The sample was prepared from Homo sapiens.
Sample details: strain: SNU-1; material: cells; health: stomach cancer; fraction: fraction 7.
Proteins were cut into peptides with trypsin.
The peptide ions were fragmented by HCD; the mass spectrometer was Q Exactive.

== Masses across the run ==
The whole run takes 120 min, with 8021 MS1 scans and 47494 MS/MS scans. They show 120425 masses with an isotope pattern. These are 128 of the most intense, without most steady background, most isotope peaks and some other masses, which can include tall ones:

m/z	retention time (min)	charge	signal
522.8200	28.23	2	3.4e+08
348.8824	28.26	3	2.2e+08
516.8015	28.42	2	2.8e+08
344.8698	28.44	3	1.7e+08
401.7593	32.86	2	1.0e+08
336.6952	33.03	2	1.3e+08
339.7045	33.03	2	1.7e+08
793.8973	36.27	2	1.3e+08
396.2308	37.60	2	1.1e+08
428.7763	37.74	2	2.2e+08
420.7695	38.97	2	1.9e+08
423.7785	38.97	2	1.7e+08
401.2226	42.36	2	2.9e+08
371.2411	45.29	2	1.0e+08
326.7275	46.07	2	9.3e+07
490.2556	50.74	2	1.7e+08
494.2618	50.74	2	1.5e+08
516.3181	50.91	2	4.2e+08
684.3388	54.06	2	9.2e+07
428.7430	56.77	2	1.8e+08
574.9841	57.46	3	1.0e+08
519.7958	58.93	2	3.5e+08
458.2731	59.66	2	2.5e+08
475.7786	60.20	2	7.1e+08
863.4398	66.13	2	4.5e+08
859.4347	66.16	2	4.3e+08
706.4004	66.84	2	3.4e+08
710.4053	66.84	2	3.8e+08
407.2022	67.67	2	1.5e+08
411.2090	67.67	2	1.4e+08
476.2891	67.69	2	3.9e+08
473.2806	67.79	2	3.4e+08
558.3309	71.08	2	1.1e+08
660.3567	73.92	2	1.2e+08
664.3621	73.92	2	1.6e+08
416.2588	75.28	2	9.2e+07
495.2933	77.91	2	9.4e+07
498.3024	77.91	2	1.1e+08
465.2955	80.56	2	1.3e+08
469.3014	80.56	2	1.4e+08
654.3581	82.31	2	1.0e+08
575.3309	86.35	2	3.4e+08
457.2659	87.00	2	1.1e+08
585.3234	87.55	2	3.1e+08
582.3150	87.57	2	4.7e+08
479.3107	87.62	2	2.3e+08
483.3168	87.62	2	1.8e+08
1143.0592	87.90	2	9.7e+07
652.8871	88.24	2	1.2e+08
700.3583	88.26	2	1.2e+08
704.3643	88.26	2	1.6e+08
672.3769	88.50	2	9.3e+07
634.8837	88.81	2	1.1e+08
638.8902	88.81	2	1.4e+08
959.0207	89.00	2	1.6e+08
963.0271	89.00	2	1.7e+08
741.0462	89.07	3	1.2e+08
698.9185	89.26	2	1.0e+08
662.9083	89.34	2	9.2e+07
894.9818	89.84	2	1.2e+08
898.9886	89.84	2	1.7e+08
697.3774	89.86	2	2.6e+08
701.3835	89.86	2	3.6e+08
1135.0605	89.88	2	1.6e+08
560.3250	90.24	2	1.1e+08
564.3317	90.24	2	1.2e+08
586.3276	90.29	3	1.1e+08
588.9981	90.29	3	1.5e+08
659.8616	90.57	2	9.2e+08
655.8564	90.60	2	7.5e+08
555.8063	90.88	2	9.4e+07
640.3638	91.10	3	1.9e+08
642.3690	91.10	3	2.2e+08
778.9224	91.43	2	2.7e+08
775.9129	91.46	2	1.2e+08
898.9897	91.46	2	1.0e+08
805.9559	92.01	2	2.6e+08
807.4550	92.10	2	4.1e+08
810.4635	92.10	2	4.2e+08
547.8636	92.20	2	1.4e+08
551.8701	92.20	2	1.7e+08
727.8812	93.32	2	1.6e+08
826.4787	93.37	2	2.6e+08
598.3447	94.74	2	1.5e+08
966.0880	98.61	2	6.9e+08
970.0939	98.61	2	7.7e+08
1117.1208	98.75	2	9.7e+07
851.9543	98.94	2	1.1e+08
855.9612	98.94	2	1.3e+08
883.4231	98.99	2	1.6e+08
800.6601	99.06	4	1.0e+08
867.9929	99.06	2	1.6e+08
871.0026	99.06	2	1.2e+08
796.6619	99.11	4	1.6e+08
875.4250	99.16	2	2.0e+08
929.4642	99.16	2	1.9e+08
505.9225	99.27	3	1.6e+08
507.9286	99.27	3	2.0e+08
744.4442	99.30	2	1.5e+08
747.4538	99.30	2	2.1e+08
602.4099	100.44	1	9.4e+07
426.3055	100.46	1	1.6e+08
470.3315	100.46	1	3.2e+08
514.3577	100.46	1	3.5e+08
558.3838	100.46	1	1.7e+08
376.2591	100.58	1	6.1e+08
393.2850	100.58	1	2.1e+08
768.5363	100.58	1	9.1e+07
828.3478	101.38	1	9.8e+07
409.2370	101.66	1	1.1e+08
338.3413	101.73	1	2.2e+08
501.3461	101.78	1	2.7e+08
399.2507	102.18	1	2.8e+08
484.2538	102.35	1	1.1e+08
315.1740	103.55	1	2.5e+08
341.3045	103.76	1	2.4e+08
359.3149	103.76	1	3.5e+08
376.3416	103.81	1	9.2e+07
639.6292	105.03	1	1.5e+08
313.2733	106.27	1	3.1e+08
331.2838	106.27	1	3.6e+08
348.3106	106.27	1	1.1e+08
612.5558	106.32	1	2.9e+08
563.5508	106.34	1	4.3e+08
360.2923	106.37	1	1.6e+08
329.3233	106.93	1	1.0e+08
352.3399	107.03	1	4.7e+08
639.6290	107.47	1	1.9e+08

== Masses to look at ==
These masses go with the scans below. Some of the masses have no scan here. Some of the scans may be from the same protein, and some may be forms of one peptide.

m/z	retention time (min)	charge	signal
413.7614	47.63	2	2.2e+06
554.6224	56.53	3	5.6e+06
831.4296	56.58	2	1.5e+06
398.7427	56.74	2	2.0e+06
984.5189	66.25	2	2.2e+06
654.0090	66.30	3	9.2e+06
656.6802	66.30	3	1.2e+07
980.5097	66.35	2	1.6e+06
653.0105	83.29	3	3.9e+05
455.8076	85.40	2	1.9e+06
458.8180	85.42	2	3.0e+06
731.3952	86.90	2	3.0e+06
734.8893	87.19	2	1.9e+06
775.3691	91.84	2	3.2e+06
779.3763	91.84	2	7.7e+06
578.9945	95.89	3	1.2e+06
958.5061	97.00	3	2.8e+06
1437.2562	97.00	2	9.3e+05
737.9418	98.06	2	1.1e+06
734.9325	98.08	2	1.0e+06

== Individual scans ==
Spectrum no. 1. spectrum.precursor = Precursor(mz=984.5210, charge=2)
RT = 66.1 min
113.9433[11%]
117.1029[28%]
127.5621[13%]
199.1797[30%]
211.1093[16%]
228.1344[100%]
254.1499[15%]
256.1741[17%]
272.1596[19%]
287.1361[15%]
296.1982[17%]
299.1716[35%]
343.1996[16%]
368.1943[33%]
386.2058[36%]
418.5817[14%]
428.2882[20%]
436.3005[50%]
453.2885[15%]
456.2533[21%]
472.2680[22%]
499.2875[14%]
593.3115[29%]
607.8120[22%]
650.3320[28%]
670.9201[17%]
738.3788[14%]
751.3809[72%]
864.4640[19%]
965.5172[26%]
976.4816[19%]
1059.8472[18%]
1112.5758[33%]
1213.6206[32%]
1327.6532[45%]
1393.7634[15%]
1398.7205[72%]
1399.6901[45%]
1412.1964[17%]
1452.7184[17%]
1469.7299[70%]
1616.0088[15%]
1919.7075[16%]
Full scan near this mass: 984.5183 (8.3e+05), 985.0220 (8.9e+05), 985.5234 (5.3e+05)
Peaks accounted for:
mz,ion
256.1741,y2
456.2533,y4
593.3115,y5
650.3320,y6
751.3809,y7
864.4640,y8
965.5172,y9
1112.5758,y10
1213.6206,y11
1327.6532,y12
1398.7205,y13
1469.7299,y14
228.1344,b2
299.1716,b3
386.2058,b4
499.2875,b5
1452.7184,y14-NH3
211.1093,b2-NH3
368.1943,b4-H2O
738.3788,b8-NH3
254.1499,internal ASL-H2O
272.1596,internal ASL
287.1361,internal QAS
343.1996,internal ASLA
First choice: VQASLAANTFTITGHAETK[Label:13C(6)15N(2)] [0.99]
Source protein: Transcription factor BTF3 (BTF3, P20290)

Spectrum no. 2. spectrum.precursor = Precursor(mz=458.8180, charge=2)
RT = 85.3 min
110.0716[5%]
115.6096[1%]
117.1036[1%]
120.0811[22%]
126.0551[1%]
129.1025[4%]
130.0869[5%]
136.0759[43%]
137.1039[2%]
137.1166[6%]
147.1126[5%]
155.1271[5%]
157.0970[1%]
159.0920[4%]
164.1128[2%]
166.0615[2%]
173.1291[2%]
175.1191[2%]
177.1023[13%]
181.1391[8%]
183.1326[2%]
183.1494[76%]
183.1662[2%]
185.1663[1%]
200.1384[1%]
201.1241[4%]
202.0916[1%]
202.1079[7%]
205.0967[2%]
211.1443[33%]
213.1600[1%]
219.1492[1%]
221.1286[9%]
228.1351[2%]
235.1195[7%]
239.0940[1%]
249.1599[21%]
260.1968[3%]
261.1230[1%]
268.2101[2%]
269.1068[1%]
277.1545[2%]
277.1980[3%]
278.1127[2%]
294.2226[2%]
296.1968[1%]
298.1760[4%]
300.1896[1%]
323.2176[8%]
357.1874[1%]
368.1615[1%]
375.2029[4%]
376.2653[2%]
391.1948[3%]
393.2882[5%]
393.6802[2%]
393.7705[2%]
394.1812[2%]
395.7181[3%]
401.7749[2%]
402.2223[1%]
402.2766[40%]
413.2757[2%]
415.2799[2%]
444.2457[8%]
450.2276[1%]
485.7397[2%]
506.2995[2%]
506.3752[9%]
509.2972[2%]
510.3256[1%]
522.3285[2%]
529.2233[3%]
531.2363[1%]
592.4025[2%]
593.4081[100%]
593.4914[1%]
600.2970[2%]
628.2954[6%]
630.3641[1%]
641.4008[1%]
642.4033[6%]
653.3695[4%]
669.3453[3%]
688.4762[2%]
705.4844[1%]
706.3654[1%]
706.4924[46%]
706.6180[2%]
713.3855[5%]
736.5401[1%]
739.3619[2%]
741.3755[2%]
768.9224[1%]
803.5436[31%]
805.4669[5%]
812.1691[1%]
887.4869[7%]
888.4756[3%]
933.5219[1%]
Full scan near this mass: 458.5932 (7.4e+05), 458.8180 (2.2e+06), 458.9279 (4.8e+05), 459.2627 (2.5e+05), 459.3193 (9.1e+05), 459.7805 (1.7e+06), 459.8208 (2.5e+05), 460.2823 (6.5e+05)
Peaks accounted for:
mz,ion
181.1391,y1
294.2226,y2
393.2882,y3
506.3752,y4
593.4081,y5
706.4924,y6
803.5436,y7
402.2766,y7 2+
211.1443,b2
164.1128,y1-NH3
277.1980,y2-NH3
376.2653,y3-NH3
688.4762,y6-H2O
183.1494,a2
173.1291,internal IS-CO
185.1663,internal LV-CO
201.1241,internal IS
213.1600,internal LV
298.1760,internal PIS
300.1896,internal SLV
413.2757,internal ISLV
510.3256,internal PISLV
First choice: IPISLVLR[Label:13C(6)] [0.99]
Source protein: Serine/threonine-protein kinase OSR1 (OXSR1, O95747)

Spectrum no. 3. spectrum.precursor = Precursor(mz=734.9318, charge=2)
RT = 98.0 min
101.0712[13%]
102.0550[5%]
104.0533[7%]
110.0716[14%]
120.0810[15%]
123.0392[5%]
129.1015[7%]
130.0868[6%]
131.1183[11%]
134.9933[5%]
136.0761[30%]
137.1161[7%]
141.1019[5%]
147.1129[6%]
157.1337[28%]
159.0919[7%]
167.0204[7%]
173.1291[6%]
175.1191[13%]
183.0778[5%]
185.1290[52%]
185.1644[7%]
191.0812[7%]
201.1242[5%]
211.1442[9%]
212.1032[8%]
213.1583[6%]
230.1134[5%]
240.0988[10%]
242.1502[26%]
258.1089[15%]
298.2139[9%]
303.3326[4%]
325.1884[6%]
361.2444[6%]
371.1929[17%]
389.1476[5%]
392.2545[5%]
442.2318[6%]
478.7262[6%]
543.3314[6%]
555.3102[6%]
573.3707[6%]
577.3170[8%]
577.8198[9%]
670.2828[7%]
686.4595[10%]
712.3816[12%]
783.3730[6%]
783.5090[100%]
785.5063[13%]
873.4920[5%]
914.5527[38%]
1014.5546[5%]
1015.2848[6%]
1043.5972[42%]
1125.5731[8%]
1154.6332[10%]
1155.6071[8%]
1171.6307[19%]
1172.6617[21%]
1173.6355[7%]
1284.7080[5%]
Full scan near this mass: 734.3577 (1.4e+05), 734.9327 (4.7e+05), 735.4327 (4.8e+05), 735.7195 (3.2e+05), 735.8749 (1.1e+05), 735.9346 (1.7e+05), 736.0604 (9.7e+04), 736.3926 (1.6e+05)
Peaks accounted for:
mz,ion
175.1191,y1
573.3707,y5
686.4595,y6
783.5090,y7
392.2545,y7 2+
914.5527,y8
1043.5972,y9
1171.6307,y10
185.1290,b2
298.2139,b3
555.3102,b5
1154.6332,y10-NH3
577.3170,y10-H2O 2+
577.8198,y10-NH3 2+
157.1337,a2
211.1442,internal PL
230.1134,internal QE-CO
240.0988,internal QE-H2O
242.1502,internal LQ
258.1089,internal QE
371.1929,internal LQE
389.1476,internal QEM
101.0712,imm Q
102.0550,imm E
104.0533,imm M
First choice: ALLQEMPLTALLR [0.99]
Source protein: RNA-binding protein RO60 (RO60, P10155)

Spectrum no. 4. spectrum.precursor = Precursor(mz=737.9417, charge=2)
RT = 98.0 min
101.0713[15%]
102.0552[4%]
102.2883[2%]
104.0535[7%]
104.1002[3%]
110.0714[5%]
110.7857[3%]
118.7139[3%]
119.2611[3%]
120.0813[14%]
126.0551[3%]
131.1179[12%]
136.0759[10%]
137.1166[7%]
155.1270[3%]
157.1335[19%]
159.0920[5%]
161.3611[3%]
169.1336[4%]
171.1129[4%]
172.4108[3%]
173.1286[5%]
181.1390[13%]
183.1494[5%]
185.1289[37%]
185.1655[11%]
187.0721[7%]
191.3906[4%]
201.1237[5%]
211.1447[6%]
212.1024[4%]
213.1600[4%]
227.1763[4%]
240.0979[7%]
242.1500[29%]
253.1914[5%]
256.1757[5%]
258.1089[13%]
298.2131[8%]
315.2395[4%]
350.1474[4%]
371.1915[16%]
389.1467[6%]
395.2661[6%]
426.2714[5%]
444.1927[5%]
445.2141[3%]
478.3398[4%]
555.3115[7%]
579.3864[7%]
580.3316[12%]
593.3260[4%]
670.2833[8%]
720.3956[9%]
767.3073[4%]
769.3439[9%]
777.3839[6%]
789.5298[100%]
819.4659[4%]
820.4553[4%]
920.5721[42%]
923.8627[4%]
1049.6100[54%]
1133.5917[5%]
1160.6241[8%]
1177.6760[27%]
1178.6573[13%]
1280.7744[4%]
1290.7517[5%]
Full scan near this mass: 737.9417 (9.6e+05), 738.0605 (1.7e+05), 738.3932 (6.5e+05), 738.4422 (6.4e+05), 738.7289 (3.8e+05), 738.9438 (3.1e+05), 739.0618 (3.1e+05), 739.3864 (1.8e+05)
Relative to scan 3, this peptide measures about 6.02 Da heavier. Recurring here: that scan's b2, b3 and b5. Shifted by that mass, divided by the ion's charge: scan 3's y1 to 181.1390, y5 to 579.3864, y7 to 789.5298, y7 2+ to 395.2661, y8 to 920.5721.
Peaks accounted for:
mz,ion
181.1390,y1
478.3398,y4
579.3864,y5
789.5298,y7
395.2661,y7 2+
920.5721,y8
1049.6100,y9
1177.6760,y10
1290.7517,y11
185.1289,b2
298.2131,b3
426.2714,b4
555.3115,b5
1160.6241,y10-NH3
580.3316,y10-H2O 2+
157.1335,a2
183.1494,internal PL-CO
211.1447,internal PL
227.1763,internal LL
240.0979,internal QE-H2O
242.1500,internal LQ
258.1089,internal QE
371.1915,internal LQE
389.1467,internal QEM
101.0713,imm Q
102.0552,imm E
104.0535,imm M
First choice: ALLQEMPLTALLR[Label:13C(6)] [0.99]
Source protein: RNA-binding protein RO60 (RO60, P10155)

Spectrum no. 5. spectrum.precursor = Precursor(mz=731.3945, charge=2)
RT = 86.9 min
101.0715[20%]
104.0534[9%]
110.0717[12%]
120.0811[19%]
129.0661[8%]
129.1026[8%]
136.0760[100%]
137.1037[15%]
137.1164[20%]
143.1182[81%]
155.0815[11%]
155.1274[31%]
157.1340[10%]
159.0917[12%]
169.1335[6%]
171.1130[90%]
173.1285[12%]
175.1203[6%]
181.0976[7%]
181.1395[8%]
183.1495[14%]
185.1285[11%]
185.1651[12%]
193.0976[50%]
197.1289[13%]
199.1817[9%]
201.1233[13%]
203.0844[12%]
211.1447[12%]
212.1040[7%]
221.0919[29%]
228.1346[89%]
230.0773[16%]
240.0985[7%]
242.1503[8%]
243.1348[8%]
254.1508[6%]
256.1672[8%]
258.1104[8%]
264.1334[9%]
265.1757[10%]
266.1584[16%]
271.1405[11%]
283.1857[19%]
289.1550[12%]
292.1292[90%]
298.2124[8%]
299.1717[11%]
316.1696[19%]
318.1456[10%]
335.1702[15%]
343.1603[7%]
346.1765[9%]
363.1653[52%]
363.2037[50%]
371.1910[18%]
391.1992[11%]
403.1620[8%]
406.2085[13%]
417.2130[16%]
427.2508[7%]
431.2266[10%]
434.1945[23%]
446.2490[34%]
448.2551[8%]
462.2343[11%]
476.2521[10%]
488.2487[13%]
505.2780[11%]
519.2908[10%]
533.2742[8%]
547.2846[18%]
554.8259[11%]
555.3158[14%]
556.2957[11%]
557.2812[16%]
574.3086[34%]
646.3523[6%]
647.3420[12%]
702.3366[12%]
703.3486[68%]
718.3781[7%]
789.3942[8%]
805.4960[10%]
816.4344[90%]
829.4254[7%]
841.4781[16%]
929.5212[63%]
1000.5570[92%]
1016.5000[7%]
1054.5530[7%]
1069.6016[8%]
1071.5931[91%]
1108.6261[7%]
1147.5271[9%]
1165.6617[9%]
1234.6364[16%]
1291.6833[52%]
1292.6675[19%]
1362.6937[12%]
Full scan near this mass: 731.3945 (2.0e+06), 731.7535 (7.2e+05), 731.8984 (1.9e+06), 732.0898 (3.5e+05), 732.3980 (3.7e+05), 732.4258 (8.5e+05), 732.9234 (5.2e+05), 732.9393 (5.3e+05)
Peaks accounted for:
mz,ion
155.1274,y1
283.1857,y2
446.2490,y3
574.3086,y4
703.3486,y5
816.4344,y6
929.5212,y7
1000.5570,y8
1071.5931,y9
1291.6833,y11
171.1130,b2
228.1346,b3
391.1992,b4
462.2343,b5
533.2742,b6
646.3523,b7
137.1164,y1-H2O
265.1757,y2-H2O
266.1584,y2-NH3
556.2957,y4-H2O
557.2812,y4-NH3
143.1182,a2
363.2037,a4
505.2780,a6
129.0661,internal AG
157.1340,internal AL-CO
185.1285,internal AL
193.0976,internal GY-CO
221.0919,internal GY
240.0985,internal EQ-H2O
243.1348,internal LE
256.1672,internal AAL
258.1104,internal EQ
264.1334,internal QY-CO
292.1292,internal QY
298.2124,internal ALL
363.1653,internal AGYA
371.1910,internal LEQ
101.0715,imm Q
136.0760,imm Y
First choice: VAGYAALLEQYQK[Label:13C(6)15N(2)] [0.99]
Source protein: Alpha-soluble NSF attachment protein (NAPA, P54920)

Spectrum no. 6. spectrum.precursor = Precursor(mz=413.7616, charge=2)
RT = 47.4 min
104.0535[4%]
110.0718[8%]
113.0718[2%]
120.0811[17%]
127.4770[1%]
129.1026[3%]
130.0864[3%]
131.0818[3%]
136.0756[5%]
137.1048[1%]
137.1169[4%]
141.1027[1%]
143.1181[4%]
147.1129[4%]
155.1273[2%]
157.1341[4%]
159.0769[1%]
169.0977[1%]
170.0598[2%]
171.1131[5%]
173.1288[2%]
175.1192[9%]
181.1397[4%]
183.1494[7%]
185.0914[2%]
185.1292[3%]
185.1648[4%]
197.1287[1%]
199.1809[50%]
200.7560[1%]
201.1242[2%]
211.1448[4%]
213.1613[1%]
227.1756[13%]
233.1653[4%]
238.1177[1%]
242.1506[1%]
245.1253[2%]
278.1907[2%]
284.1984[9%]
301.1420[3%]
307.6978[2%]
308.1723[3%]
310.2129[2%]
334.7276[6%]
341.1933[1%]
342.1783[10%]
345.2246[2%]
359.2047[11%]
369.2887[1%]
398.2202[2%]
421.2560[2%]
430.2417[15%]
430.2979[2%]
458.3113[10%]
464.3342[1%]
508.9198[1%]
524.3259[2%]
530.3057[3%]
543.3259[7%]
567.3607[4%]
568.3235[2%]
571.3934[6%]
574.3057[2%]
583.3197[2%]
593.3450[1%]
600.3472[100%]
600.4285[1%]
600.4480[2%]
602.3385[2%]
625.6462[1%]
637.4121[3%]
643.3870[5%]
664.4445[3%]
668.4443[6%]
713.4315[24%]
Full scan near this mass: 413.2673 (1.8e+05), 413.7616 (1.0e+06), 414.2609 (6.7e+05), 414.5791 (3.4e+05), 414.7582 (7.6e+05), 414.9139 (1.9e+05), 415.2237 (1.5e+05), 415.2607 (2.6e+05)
Peaks accounted for:
mz,ion
175.1192,y1
359.2047,y3
430.2417,y4
543.3259,y5
600.3472,y6
713.4315,y7
227.1756,b2
284.1984,b3
245.1253,y2-NH3
341.1933,y3-H2O
342.1783,y3-NH3
583.3197,y6-NH3
199.1809,a2
141.1027,internal AP-CO
143.1181,internal LG-CO
157.1341,internal LA-CO
169.0977,internal AP
171.1131,internal LG
185.0914,internal PS
185.1292,internal LA
242.1506,internal GLA
First choice: ILGLAPSR [0.99]
Source protein: Calcium load-activated calcium channel (TMCO1, Q9UM00)

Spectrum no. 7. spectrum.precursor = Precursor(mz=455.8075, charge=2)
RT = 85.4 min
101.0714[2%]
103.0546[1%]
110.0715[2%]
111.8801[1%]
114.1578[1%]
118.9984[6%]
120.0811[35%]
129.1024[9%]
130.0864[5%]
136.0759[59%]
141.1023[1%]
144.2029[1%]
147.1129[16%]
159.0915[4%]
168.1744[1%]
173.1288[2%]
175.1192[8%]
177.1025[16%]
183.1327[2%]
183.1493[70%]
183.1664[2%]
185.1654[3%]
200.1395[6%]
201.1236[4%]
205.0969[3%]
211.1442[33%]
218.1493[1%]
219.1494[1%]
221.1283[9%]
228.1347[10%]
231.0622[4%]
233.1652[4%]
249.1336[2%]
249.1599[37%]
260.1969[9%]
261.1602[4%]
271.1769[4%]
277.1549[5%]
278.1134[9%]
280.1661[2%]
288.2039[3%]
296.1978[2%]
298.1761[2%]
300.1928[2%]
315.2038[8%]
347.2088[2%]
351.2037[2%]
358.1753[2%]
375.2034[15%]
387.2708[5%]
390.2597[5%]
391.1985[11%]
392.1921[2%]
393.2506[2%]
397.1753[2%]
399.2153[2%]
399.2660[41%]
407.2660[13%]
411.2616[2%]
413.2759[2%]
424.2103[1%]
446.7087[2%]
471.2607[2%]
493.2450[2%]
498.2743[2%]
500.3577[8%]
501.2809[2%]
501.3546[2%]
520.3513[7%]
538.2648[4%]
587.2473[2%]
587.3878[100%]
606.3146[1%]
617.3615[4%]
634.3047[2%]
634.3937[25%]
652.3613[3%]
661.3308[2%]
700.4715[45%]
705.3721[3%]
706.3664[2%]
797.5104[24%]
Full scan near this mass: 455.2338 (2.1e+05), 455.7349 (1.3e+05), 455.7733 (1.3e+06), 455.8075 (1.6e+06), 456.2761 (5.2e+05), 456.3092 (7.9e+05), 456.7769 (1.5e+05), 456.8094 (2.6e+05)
Compared with scan 2, the neutral mass is about 6.02 Da lighter. The peaks in common include scan 2's b2. Moved by the same mass: scan 2's y1 to 175.1192, y2 to 288.2039, y3 to 387.2708, y4 to 500.3577, y5 to 587.3878.
Peaks accounted for:
mz,ion
175.1192,y1
288.2039,y2
387.2708,y3
500.3577,y4
587.3878,y5
700.4715,y6
399.2660,y7 2+
211.1442,b2
411.2616,b4
271.1769,y2-NH3
390.2597,y7-H2O 2+
393.2506,b4-H2O
183.1493,a2
173.1288,internal IS-CO
201.1236,internal IS
280.1661,internal PIS-H2O
298.1761,internal PIS
300.1928,internal SLV
413.2759,internal ISLV
First choice: IPISLVLR [0.99]
Source protein: Serine/threonine-protein kinase OSR1 (OXSR1, O95747)

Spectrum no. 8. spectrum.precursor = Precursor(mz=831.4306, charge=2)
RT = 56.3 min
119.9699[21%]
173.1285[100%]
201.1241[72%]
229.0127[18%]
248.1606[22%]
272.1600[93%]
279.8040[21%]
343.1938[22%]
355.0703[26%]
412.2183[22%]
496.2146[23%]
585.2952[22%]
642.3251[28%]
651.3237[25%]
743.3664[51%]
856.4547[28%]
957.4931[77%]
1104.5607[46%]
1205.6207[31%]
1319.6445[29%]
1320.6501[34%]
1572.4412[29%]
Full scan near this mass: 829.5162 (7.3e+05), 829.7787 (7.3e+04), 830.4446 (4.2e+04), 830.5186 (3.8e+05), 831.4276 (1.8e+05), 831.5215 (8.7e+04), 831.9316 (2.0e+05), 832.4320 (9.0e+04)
Peaks accounted for:
mz,ion
248.1606,y2
585.2952,y5
642.3251,y6
743.3664,y7
856.4547,y8
957.4931,y9
1104.5607,y10
1205.6207,y11
1319.6445,y12
201.1241,b2
272.1600,b3
343.1938,b4
651.3237,y12-H2O 2+
173.1285,a2
1320.6501,y12 iso1
First choice: SLAANTFTITGHAETK [0.99]
Source protein: Transcription factor BTF3 (BTF3, P20290)

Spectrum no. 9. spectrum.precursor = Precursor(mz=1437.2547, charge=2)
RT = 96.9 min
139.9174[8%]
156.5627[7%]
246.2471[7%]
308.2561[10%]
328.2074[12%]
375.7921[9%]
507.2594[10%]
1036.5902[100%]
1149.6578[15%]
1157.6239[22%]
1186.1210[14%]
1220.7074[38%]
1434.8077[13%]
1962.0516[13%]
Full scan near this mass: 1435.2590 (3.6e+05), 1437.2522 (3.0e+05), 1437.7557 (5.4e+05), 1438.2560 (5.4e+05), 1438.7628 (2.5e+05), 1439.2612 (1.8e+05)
Peaks accounted for:
mz,ion
328.2074,y2
1036.5902,y9
1149.6578,y10
1220.7074,y11
First choice: GGGGFGAGPGPGGLQSGQTIALPAQGLIEFR[Label:13C(6)] [0.60]
Source protein: Transcriptional regulator protein Pur-beta (PURB, Q96QR8), if the peptide is right

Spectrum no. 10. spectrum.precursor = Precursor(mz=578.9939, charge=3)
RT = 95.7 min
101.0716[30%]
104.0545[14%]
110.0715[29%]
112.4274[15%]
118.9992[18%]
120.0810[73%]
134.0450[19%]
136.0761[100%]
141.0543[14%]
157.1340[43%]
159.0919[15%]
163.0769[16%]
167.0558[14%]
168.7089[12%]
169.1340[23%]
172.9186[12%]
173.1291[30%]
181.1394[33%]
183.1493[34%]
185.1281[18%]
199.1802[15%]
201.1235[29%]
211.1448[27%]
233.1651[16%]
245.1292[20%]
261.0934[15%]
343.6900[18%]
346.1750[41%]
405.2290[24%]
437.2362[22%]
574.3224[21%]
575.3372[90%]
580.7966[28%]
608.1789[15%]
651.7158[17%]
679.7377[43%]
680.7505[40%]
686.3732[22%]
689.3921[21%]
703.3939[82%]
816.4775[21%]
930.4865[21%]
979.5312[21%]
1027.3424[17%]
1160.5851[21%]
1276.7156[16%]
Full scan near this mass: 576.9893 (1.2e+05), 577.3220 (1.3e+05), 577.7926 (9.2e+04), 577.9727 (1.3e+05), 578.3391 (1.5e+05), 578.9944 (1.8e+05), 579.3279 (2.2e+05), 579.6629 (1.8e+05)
Peaks accounted for:
mz,ion
181.1394,y1
405.2290,y3
575.3372,y5
703.3939,y6
816.4775,y7
979.5312,y8
1276.7156,y11
689.3921,y12 2+
211.1448,b2
686.3732,y6-NH3
343.6900,y6-NH3 2+
183.1493,a2
173.1291,internal LS-CO
201.1235,internal LS
245.1292,internal PF
346.1750,internal PFT
574.3224,internal PLSYI
101.0716,imm Q
110.0715,imm H
120.0810,imm F
136.0761,imm Y
First choice: LPFTPLSYIQGLSHR[Label:13C(6)] [0.99]
Source protein: Calcium load-activated calcium channel (TMCO1, Q9UM00)

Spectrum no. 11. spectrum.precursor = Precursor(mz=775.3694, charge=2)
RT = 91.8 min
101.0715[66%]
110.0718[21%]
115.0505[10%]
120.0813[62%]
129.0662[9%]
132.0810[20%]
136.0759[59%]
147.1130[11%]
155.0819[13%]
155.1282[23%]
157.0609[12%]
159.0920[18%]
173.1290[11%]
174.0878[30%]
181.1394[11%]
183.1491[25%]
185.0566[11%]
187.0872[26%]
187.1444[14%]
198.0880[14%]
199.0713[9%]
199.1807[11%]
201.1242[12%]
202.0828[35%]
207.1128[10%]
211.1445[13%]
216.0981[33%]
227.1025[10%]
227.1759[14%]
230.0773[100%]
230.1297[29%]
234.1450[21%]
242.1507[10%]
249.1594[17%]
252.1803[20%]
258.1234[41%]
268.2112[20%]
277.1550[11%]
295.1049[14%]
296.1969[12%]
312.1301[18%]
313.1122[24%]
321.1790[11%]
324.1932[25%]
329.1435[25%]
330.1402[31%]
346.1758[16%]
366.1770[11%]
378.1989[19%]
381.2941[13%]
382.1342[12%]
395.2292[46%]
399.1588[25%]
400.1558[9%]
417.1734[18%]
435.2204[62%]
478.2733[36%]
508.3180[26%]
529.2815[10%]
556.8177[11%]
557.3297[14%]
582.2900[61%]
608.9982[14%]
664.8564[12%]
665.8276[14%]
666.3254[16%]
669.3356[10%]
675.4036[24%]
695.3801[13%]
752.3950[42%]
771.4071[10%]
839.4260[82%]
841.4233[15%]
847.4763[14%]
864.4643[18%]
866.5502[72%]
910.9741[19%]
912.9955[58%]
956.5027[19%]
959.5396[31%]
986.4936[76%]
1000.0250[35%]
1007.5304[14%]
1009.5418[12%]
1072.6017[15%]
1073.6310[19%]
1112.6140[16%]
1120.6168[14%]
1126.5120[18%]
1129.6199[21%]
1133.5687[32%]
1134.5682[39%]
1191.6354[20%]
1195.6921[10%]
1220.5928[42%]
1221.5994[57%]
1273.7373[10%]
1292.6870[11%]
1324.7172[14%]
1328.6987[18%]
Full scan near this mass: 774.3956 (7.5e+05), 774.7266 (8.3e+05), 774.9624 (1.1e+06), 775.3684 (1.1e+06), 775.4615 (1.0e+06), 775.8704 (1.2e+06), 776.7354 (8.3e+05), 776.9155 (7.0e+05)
Peaks accounted for:
mz,ion
147.1130,y1
234.1450,y2
321.1790,y3
378.1989,y4
435.2204,y5
582.2900,y6
695.3801,y7
752.3950,y8
839.4260,y9
986.4936,y10
1133.5687,y11
1220.5928,y12
202.0828,b2
330.1402,b3
417.1734,b4
665.8276,y13-H2O 2+
185.0566,b2-NH3
312.1301,b3-H2O
313.1122,b3-NH3
399.1588,b4-H2O
174.0878,a2
101.0715,imm Q
120.0813,imm F
666.3254,y13-H2O 2+ iso1
1134.5682,y11 iso1
1221.5994,y12 iso1
First choice: NSQSFFSGLFGGSSK [0.99]
Source protein: Alpha-soluble NSF attachment protein (NAPA, P54920)

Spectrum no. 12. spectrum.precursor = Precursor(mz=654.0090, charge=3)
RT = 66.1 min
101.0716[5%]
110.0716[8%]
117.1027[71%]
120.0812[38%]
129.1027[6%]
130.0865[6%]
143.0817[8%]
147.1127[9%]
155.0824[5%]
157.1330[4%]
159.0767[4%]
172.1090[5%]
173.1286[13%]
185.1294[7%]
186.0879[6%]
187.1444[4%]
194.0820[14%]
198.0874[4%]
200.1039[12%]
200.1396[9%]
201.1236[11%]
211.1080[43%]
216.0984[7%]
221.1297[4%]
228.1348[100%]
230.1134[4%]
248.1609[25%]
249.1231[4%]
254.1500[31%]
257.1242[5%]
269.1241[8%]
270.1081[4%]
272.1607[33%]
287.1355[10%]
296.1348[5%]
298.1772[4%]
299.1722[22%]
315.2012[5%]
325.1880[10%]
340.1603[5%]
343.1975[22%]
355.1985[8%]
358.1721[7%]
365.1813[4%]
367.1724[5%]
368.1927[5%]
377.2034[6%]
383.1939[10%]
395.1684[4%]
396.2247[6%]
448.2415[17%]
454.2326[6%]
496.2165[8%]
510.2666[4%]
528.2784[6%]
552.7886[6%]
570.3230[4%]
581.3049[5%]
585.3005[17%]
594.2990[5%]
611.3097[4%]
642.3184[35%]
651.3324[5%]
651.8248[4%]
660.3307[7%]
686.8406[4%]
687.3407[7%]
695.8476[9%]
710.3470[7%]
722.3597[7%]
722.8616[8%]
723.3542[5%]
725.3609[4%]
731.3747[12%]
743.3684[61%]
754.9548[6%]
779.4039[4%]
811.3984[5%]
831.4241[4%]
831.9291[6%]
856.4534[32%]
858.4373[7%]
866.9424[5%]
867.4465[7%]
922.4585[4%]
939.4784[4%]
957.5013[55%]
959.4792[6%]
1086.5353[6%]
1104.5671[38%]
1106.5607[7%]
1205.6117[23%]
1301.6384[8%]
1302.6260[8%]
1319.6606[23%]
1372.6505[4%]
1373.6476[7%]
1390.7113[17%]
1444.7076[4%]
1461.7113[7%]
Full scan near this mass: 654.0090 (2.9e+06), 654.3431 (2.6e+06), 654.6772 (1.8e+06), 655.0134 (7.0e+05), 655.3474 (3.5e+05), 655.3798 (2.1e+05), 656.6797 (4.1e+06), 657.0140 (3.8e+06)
Compared with scan 1, this peptide measures about 8.02 Da lighter. Recurring here: that scan's b2 and b3. Shifted by that mass: that scan's y4 to 448.2415, y5 to 585.3005, y6 to 642.3184, y7 to 743.3684, y9 to 957.5013.
Peaks accounted for:
mz,ion
147.1127,y1
248.1609,y2
377.2034,y3
448.2415,y4
585.3005,y5
642.3184,y6
743.3684,y7
957.5013,y9
552.7886,y10 2+
1205.6117,y11
1319.6606,y12
660.3307,y12 2+
1390.7113,y13
695.8476,y13 2+
731.3747,y14 2+
831.4241,y16 2+
866.9424,y17 2+
228.1348,b2
299.1722,b3
570.3230,b6
856.4534,b9
1104.5671,b11
129.1027,y1-H2O
130.0865,y1-NH3
725.3609,y7-H2O
939.4784,y9-H2O
594.2990,y11-H2O 2+
1301.6384,y12-H2O
1302.6260,y12-NH3
651.3324,y12-H2O 2+
651.8248,y12-NH3 2+
686.8406,y13-H2O 2+
687.3407,y13-NH3 2+
1444.7076,y14-NH3
722.3597,y14-H2O 2+
722.8616,y14-NH3 2+
779.4039,y15-NH3 2+
858.4373,y17-NH3 2+
922.4585,y18-NH3 2+
211.1080,b2-NH3
368.1927,b4-H2O
200.1396,a2
143.0817,internal AA
157.1330,internal LA-CO
159.0767,internal AS
172.1090,internal QA-CO
173.1286,internal SL-CO
185.1294,internal LA
186.0879,internal AN
198.0874,internal NT-H2O
200.1039,internal QA
201.1236,internal SL
216.0984,internal NT
221.1297,internal TF-CO
249.1231,internal TF
254.1500,internal ASL-H2O
257.1242,internal AAN
269.1241,internal QAS-H2O
272.1607,internal ASL
287.1355,internal QAS
296.1348,internal TGH
343.1975,internal ASLA
358.1721,internal AANT
367.1724,internal TGHA
395.1684,internal GHAE
101.0716,imm Q
110.0716,imm H
120.0812,imm F
831.9291,y16 2+ iso1
867.4465,y17 2+ iso1
First choice: VQASLAANTFTITGHAETK [0.99]
Source protein: Transcription factor BTF3 (BTF3, P20290)

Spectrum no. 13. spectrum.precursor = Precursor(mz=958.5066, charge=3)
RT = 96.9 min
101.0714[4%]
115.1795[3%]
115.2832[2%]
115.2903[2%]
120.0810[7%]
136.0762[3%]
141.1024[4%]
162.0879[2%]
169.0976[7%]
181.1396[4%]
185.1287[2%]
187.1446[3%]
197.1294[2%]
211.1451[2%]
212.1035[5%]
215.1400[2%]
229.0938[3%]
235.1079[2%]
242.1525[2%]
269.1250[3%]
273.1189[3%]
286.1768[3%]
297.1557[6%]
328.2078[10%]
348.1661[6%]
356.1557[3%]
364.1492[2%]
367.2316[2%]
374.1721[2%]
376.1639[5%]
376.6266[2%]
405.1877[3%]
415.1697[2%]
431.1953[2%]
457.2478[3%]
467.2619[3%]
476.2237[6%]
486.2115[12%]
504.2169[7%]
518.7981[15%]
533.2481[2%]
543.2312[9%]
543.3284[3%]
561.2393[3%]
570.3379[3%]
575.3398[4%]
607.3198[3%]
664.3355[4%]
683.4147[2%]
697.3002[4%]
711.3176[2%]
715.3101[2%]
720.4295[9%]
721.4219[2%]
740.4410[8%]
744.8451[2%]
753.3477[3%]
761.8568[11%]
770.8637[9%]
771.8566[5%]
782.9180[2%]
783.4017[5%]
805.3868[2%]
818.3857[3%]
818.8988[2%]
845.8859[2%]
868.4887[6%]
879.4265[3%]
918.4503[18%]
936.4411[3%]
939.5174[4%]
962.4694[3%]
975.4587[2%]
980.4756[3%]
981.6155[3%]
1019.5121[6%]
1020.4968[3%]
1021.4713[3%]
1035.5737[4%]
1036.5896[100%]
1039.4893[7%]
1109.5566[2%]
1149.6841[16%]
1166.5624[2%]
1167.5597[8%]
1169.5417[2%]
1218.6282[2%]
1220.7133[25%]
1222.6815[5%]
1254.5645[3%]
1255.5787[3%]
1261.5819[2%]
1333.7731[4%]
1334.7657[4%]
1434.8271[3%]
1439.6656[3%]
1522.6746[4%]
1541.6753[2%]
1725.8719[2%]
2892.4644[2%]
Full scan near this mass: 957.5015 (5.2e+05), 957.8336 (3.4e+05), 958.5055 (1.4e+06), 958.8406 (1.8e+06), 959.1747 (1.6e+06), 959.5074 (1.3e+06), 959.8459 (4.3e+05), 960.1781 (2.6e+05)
Peaks accounted for:
mz,ion
181.1396,y1
328.2078,y2
457.2478,y3
570.3379,y4
683.4147,y5
740.4410,y6
868.4887,y7
939.5174,y8
1036.5896,y9
518.7981,y9 2+
1149.6841,y10
575.3398,y10 2+
1220.7133,y11
1333.7731,y12
1434.8271,y13
229.0938,b4
376.1639,b5
504.2169,b7
561.2393,b8
715.3101,b10
1039.4893,b14
1167.5597,b15
1254.5645,b16
1439.6656,b18
415.1697,b6-H2O
486.2115,b7-H2O
543.2312,b8-H2O
697.3002,b10-H2O
1021.4713,b14-H2O
1522.6746,b19-H2O
348.1661,a5
476.2237,a7
533.2481,a8
141.1024,internal PA-CO
169.0976,internal PA
185.1287,internal IA
187.1446,internal TI-CO
197.1294,internal TI-H2O
211.1451,internal LP
212.1035,internal GPG
215.1400,internal TI
269.1250,internal GPGG
273.1189,internal QSG
286.1768,internal TIA
297.1557,internal PAQ
467.2619,internal PAQGL
101.0714,imm Q
120.0810,imm F
1255.5787,b16 iso1
1334.7657,y12 iso1
First choice: GGGGFGAGPGPGGLQSGQTIALPAQGLIEFR[Label:13C(6)] [0.99]
Source protein: Transcriptional regulator protein Pur-beta (PURB, Q96QR8)

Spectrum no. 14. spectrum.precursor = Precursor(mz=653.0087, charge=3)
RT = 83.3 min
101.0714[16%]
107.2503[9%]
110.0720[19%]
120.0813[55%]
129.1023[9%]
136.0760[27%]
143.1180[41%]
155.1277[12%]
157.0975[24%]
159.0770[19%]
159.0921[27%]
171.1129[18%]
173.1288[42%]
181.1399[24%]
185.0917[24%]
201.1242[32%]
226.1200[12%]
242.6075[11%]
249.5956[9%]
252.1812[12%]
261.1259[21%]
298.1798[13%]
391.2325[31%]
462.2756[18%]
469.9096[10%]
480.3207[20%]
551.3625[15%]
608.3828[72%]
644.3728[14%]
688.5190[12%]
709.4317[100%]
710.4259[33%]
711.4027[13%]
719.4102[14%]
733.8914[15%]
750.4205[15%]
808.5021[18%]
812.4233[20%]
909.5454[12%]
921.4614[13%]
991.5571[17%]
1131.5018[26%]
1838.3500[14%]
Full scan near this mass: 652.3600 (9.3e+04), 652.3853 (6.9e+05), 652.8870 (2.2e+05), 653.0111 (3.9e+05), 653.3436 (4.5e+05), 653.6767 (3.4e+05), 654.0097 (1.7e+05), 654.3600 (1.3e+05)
Peaks accounted for:
mz,ion
181.1399,y1
480.3207,y4
551.3625,y5
608.3828,y6
709.4317,y7
808.5021,y8
909.5454,y9
185.0917,b2
298.1798,b3
1131.5018,b10-H2O
157.0975,a2
159.0770,internal TG
173.1288,internal TV-CO
201.1242,internal TV
110.0720,imm H
120.0813,imm F
136.0760,imm Y
First choice: SPIYSHFSETVTGASVIR[Label:13C(6)] [0.99]
Source protein: ATP-binding cassette sub-family C member 3 (ABCC3, O15438)

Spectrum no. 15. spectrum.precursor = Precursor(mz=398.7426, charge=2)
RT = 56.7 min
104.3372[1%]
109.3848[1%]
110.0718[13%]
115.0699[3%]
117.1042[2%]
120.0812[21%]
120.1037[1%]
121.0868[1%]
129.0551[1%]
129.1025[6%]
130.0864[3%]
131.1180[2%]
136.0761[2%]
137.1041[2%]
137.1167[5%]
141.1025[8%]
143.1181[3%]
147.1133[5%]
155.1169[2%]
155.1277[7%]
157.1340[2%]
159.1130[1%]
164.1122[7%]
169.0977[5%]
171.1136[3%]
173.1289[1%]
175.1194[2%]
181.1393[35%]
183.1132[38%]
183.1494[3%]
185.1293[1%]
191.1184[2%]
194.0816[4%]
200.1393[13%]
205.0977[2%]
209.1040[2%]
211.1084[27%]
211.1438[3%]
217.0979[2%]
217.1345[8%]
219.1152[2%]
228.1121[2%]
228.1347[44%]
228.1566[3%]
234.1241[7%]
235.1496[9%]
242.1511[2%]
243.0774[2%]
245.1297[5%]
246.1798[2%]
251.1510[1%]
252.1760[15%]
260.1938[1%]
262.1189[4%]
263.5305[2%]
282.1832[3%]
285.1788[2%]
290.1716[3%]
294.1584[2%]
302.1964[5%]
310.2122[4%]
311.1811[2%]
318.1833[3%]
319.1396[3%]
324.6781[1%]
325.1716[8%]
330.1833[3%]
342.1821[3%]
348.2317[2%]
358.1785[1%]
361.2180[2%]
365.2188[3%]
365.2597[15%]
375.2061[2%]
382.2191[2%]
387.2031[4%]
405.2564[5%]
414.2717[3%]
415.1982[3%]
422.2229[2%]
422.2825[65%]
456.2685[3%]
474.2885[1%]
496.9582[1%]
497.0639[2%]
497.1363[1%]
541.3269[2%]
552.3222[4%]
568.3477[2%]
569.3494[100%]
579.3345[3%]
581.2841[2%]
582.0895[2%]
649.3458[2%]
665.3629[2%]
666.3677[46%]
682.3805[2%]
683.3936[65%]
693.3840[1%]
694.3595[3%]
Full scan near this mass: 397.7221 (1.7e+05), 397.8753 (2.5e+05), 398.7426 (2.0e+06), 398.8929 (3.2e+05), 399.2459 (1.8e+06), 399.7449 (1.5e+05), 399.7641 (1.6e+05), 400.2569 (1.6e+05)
Peaks accounted for:
mz,ion
181.1393,y1
252.1760,y2
365.2597,y3
422.2825,y4
569.3494,y5
285.1788,y5 2+
683.3936,y6
228.1347,b2
375.2061,b3
164.1122,y1-NH3
235.1496,y2-NH3
348.2317,y3-NH3
405.2564,y4-NH3
552.3222,y5-NH3
666.3677,y6-NH3
211.1084,b2-NH3
358.1785,b3-NH3
415.1982,b4-NH3
200.1393,a2
143.1181,internal GL-CO
157.1340,internal LA-CO
171.1136,internal GL
185.1293,internal LA
205.0977,internal FG
234.1241,internal NF-CO
242.1511,internal GLA
262.1189,internal NF
318.1833,internal FGL
319.1396,internal NFG
120.0812,imm F
First choice: LNFGLAR[Label:13C(6)] [0.99]
Source protein: Triokinase/FMN cyclase (TKFC, Q3LXA3)

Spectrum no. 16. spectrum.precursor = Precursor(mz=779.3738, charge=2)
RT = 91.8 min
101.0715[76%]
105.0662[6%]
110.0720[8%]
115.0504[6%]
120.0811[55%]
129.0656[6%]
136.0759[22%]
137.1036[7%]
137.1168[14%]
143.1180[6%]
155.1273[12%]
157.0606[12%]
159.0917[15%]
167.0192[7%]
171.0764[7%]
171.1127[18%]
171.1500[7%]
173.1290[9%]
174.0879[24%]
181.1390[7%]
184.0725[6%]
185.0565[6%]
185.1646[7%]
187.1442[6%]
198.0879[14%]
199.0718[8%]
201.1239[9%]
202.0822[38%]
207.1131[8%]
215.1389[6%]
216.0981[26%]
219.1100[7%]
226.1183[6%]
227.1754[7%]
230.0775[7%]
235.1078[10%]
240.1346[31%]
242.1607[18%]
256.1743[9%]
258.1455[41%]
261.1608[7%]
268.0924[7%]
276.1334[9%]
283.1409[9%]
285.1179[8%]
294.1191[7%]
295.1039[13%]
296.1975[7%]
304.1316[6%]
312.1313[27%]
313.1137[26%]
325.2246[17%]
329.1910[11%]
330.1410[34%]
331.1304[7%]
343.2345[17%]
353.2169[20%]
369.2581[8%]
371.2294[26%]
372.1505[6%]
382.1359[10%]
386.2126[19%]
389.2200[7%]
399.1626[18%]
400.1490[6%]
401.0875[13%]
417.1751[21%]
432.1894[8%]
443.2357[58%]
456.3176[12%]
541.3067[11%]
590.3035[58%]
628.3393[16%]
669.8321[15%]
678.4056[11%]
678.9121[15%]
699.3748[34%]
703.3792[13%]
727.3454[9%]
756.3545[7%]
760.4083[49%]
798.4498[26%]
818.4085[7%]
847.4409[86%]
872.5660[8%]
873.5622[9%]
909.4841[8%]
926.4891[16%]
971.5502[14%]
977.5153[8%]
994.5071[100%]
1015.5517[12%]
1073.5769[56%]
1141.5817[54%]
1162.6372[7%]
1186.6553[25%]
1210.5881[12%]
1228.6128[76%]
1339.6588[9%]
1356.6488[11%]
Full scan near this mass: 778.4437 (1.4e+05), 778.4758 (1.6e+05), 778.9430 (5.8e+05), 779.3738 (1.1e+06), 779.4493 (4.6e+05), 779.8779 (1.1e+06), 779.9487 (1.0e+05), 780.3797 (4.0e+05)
Against scan 11, the neutral mass is about 8.01 Da heavier. Shared peaks include scan 11's b2, b3 and b4. Moved by the same mass: that scan's y1 to 155.1273, y2 to 242.1607, y3 to 329.1910, y4 to 386.2126, y5 to 443.2357.
Peaks accounted for:
mz,ion
155.1273,y1
242.1607,y2
329.1910,y3
386.2126,y4
443.2357,y5
590.3035,y6
703.3792,y7
760.4083,y8
847.4409,y9
994.5071,y10
1141.5817,y11
1228.6128,y12
202.0822,b2
330.1410,b3
417.1751,b4
137.1168,y1-H2O
1210.5881,y12-H2O
669.8321,y13-H2O 2+
184.0725,b2-H2O
185.0565,b2-NH3
312.1313,b3-H2O
313.1137,b3-NH3
399.1626,b4-H2O
400.1490,b4-NH3
174.0879,a2
115.0504,internal GG
143.1180,internal GL-CO
171.1127,internal GL
198.0879,internal SQ-H2O
207.1131,internal SF-CO
216.0981,internal SQ
235.1078,internal SF
240.1346,internal SGL-H2O
258.1455,internal SGL
261.1608,internal LF
101.0715,imm Q
120.0811,imm F
First choice: NSQSFFSGLFGGSSK[Label:13C(6)15N(2)] [0.99]
Source protein: Alpha-soluble NSF attachment protein (NAPA, P54920)

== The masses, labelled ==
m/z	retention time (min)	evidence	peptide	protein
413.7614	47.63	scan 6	ILGLAPSR	TMCO1
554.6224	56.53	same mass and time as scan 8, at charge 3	SLAANTFTITGHAETK	BTF3
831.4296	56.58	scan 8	SLAANTFTITGHAETK	BTF3
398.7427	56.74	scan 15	LNFGLAR[Label:13C(6)]	TKFC
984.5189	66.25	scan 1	VQASLAANTFTITGHAETK[Label:13C(6)15N(2)]	BTF3
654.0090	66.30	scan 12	VQASLAANTFTITGHAETK	BTF3
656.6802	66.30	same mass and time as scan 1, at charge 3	VQASLAANTFTITGHAETK[Label:13C(6)15N(2)]	BTF3
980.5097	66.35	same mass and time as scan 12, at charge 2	VQASLAANTFTITGHAETK	BTF3
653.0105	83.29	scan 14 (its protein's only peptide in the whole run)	SPIYSHFSETVTGASVIR[Label:13C(6)]	ABCC3 (rests on one peptide)
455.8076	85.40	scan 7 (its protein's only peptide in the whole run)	IPISLVLR	OXSR1 (rests on one peptide)
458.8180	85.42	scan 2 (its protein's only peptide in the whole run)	IPISLVLR[Label:13C(6)]	OXSR1 (rests on one peptide)
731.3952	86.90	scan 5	VAGYAALLEQYQK[Label:13C(6)15N(2)]	NAPA
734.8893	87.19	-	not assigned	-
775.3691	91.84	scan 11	NSQSFFSGLFGGSSK	NAPA
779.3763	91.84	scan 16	NSQSFFSGLFGGSSK[Label:13C(6)15N(2)]	NAPA
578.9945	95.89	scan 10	LPFTPLSYIQGLSHR[Label:13C(6)]	TMCO1
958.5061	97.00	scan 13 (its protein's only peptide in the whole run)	GGGGFGAGPGPGGLQSGQTIALPAQGLIEFR[Label:13C(6)]	PURB (rests on one peptide)
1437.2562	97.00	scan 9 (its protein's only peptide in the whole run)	GGGGFGAGPGPGGLQSGQTIALPAQGLIEFR[Label:13C(6)] (uncertain)	PURB, if the peptide is right (rests on one peptide)
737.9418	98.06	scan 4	ALLQEMPLTALLR[Label:13C(6)]	RO60
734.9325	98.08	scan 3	ALLQEMPLTALLR	RO60

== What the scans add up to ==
- Scans 1, 8 and 12: 2 peptides of Transcription factor BTF3 (BTF3, P20290). These scans cover residues 123-141 of its 206 residues.
- Scans 5, 11 and 16: 2 peptides of Alpha-soluble NSF attachment protein (NAPA, P54920). These scans cover residues 23-37 and 168-180 of its 295 residues.
- Scans 6 and 10: 2 peptides of Calcium load-activated calcium channel (TMCO1, Q9UM00). These scans cover residues 168-182 and 212-219 of its 239 residues.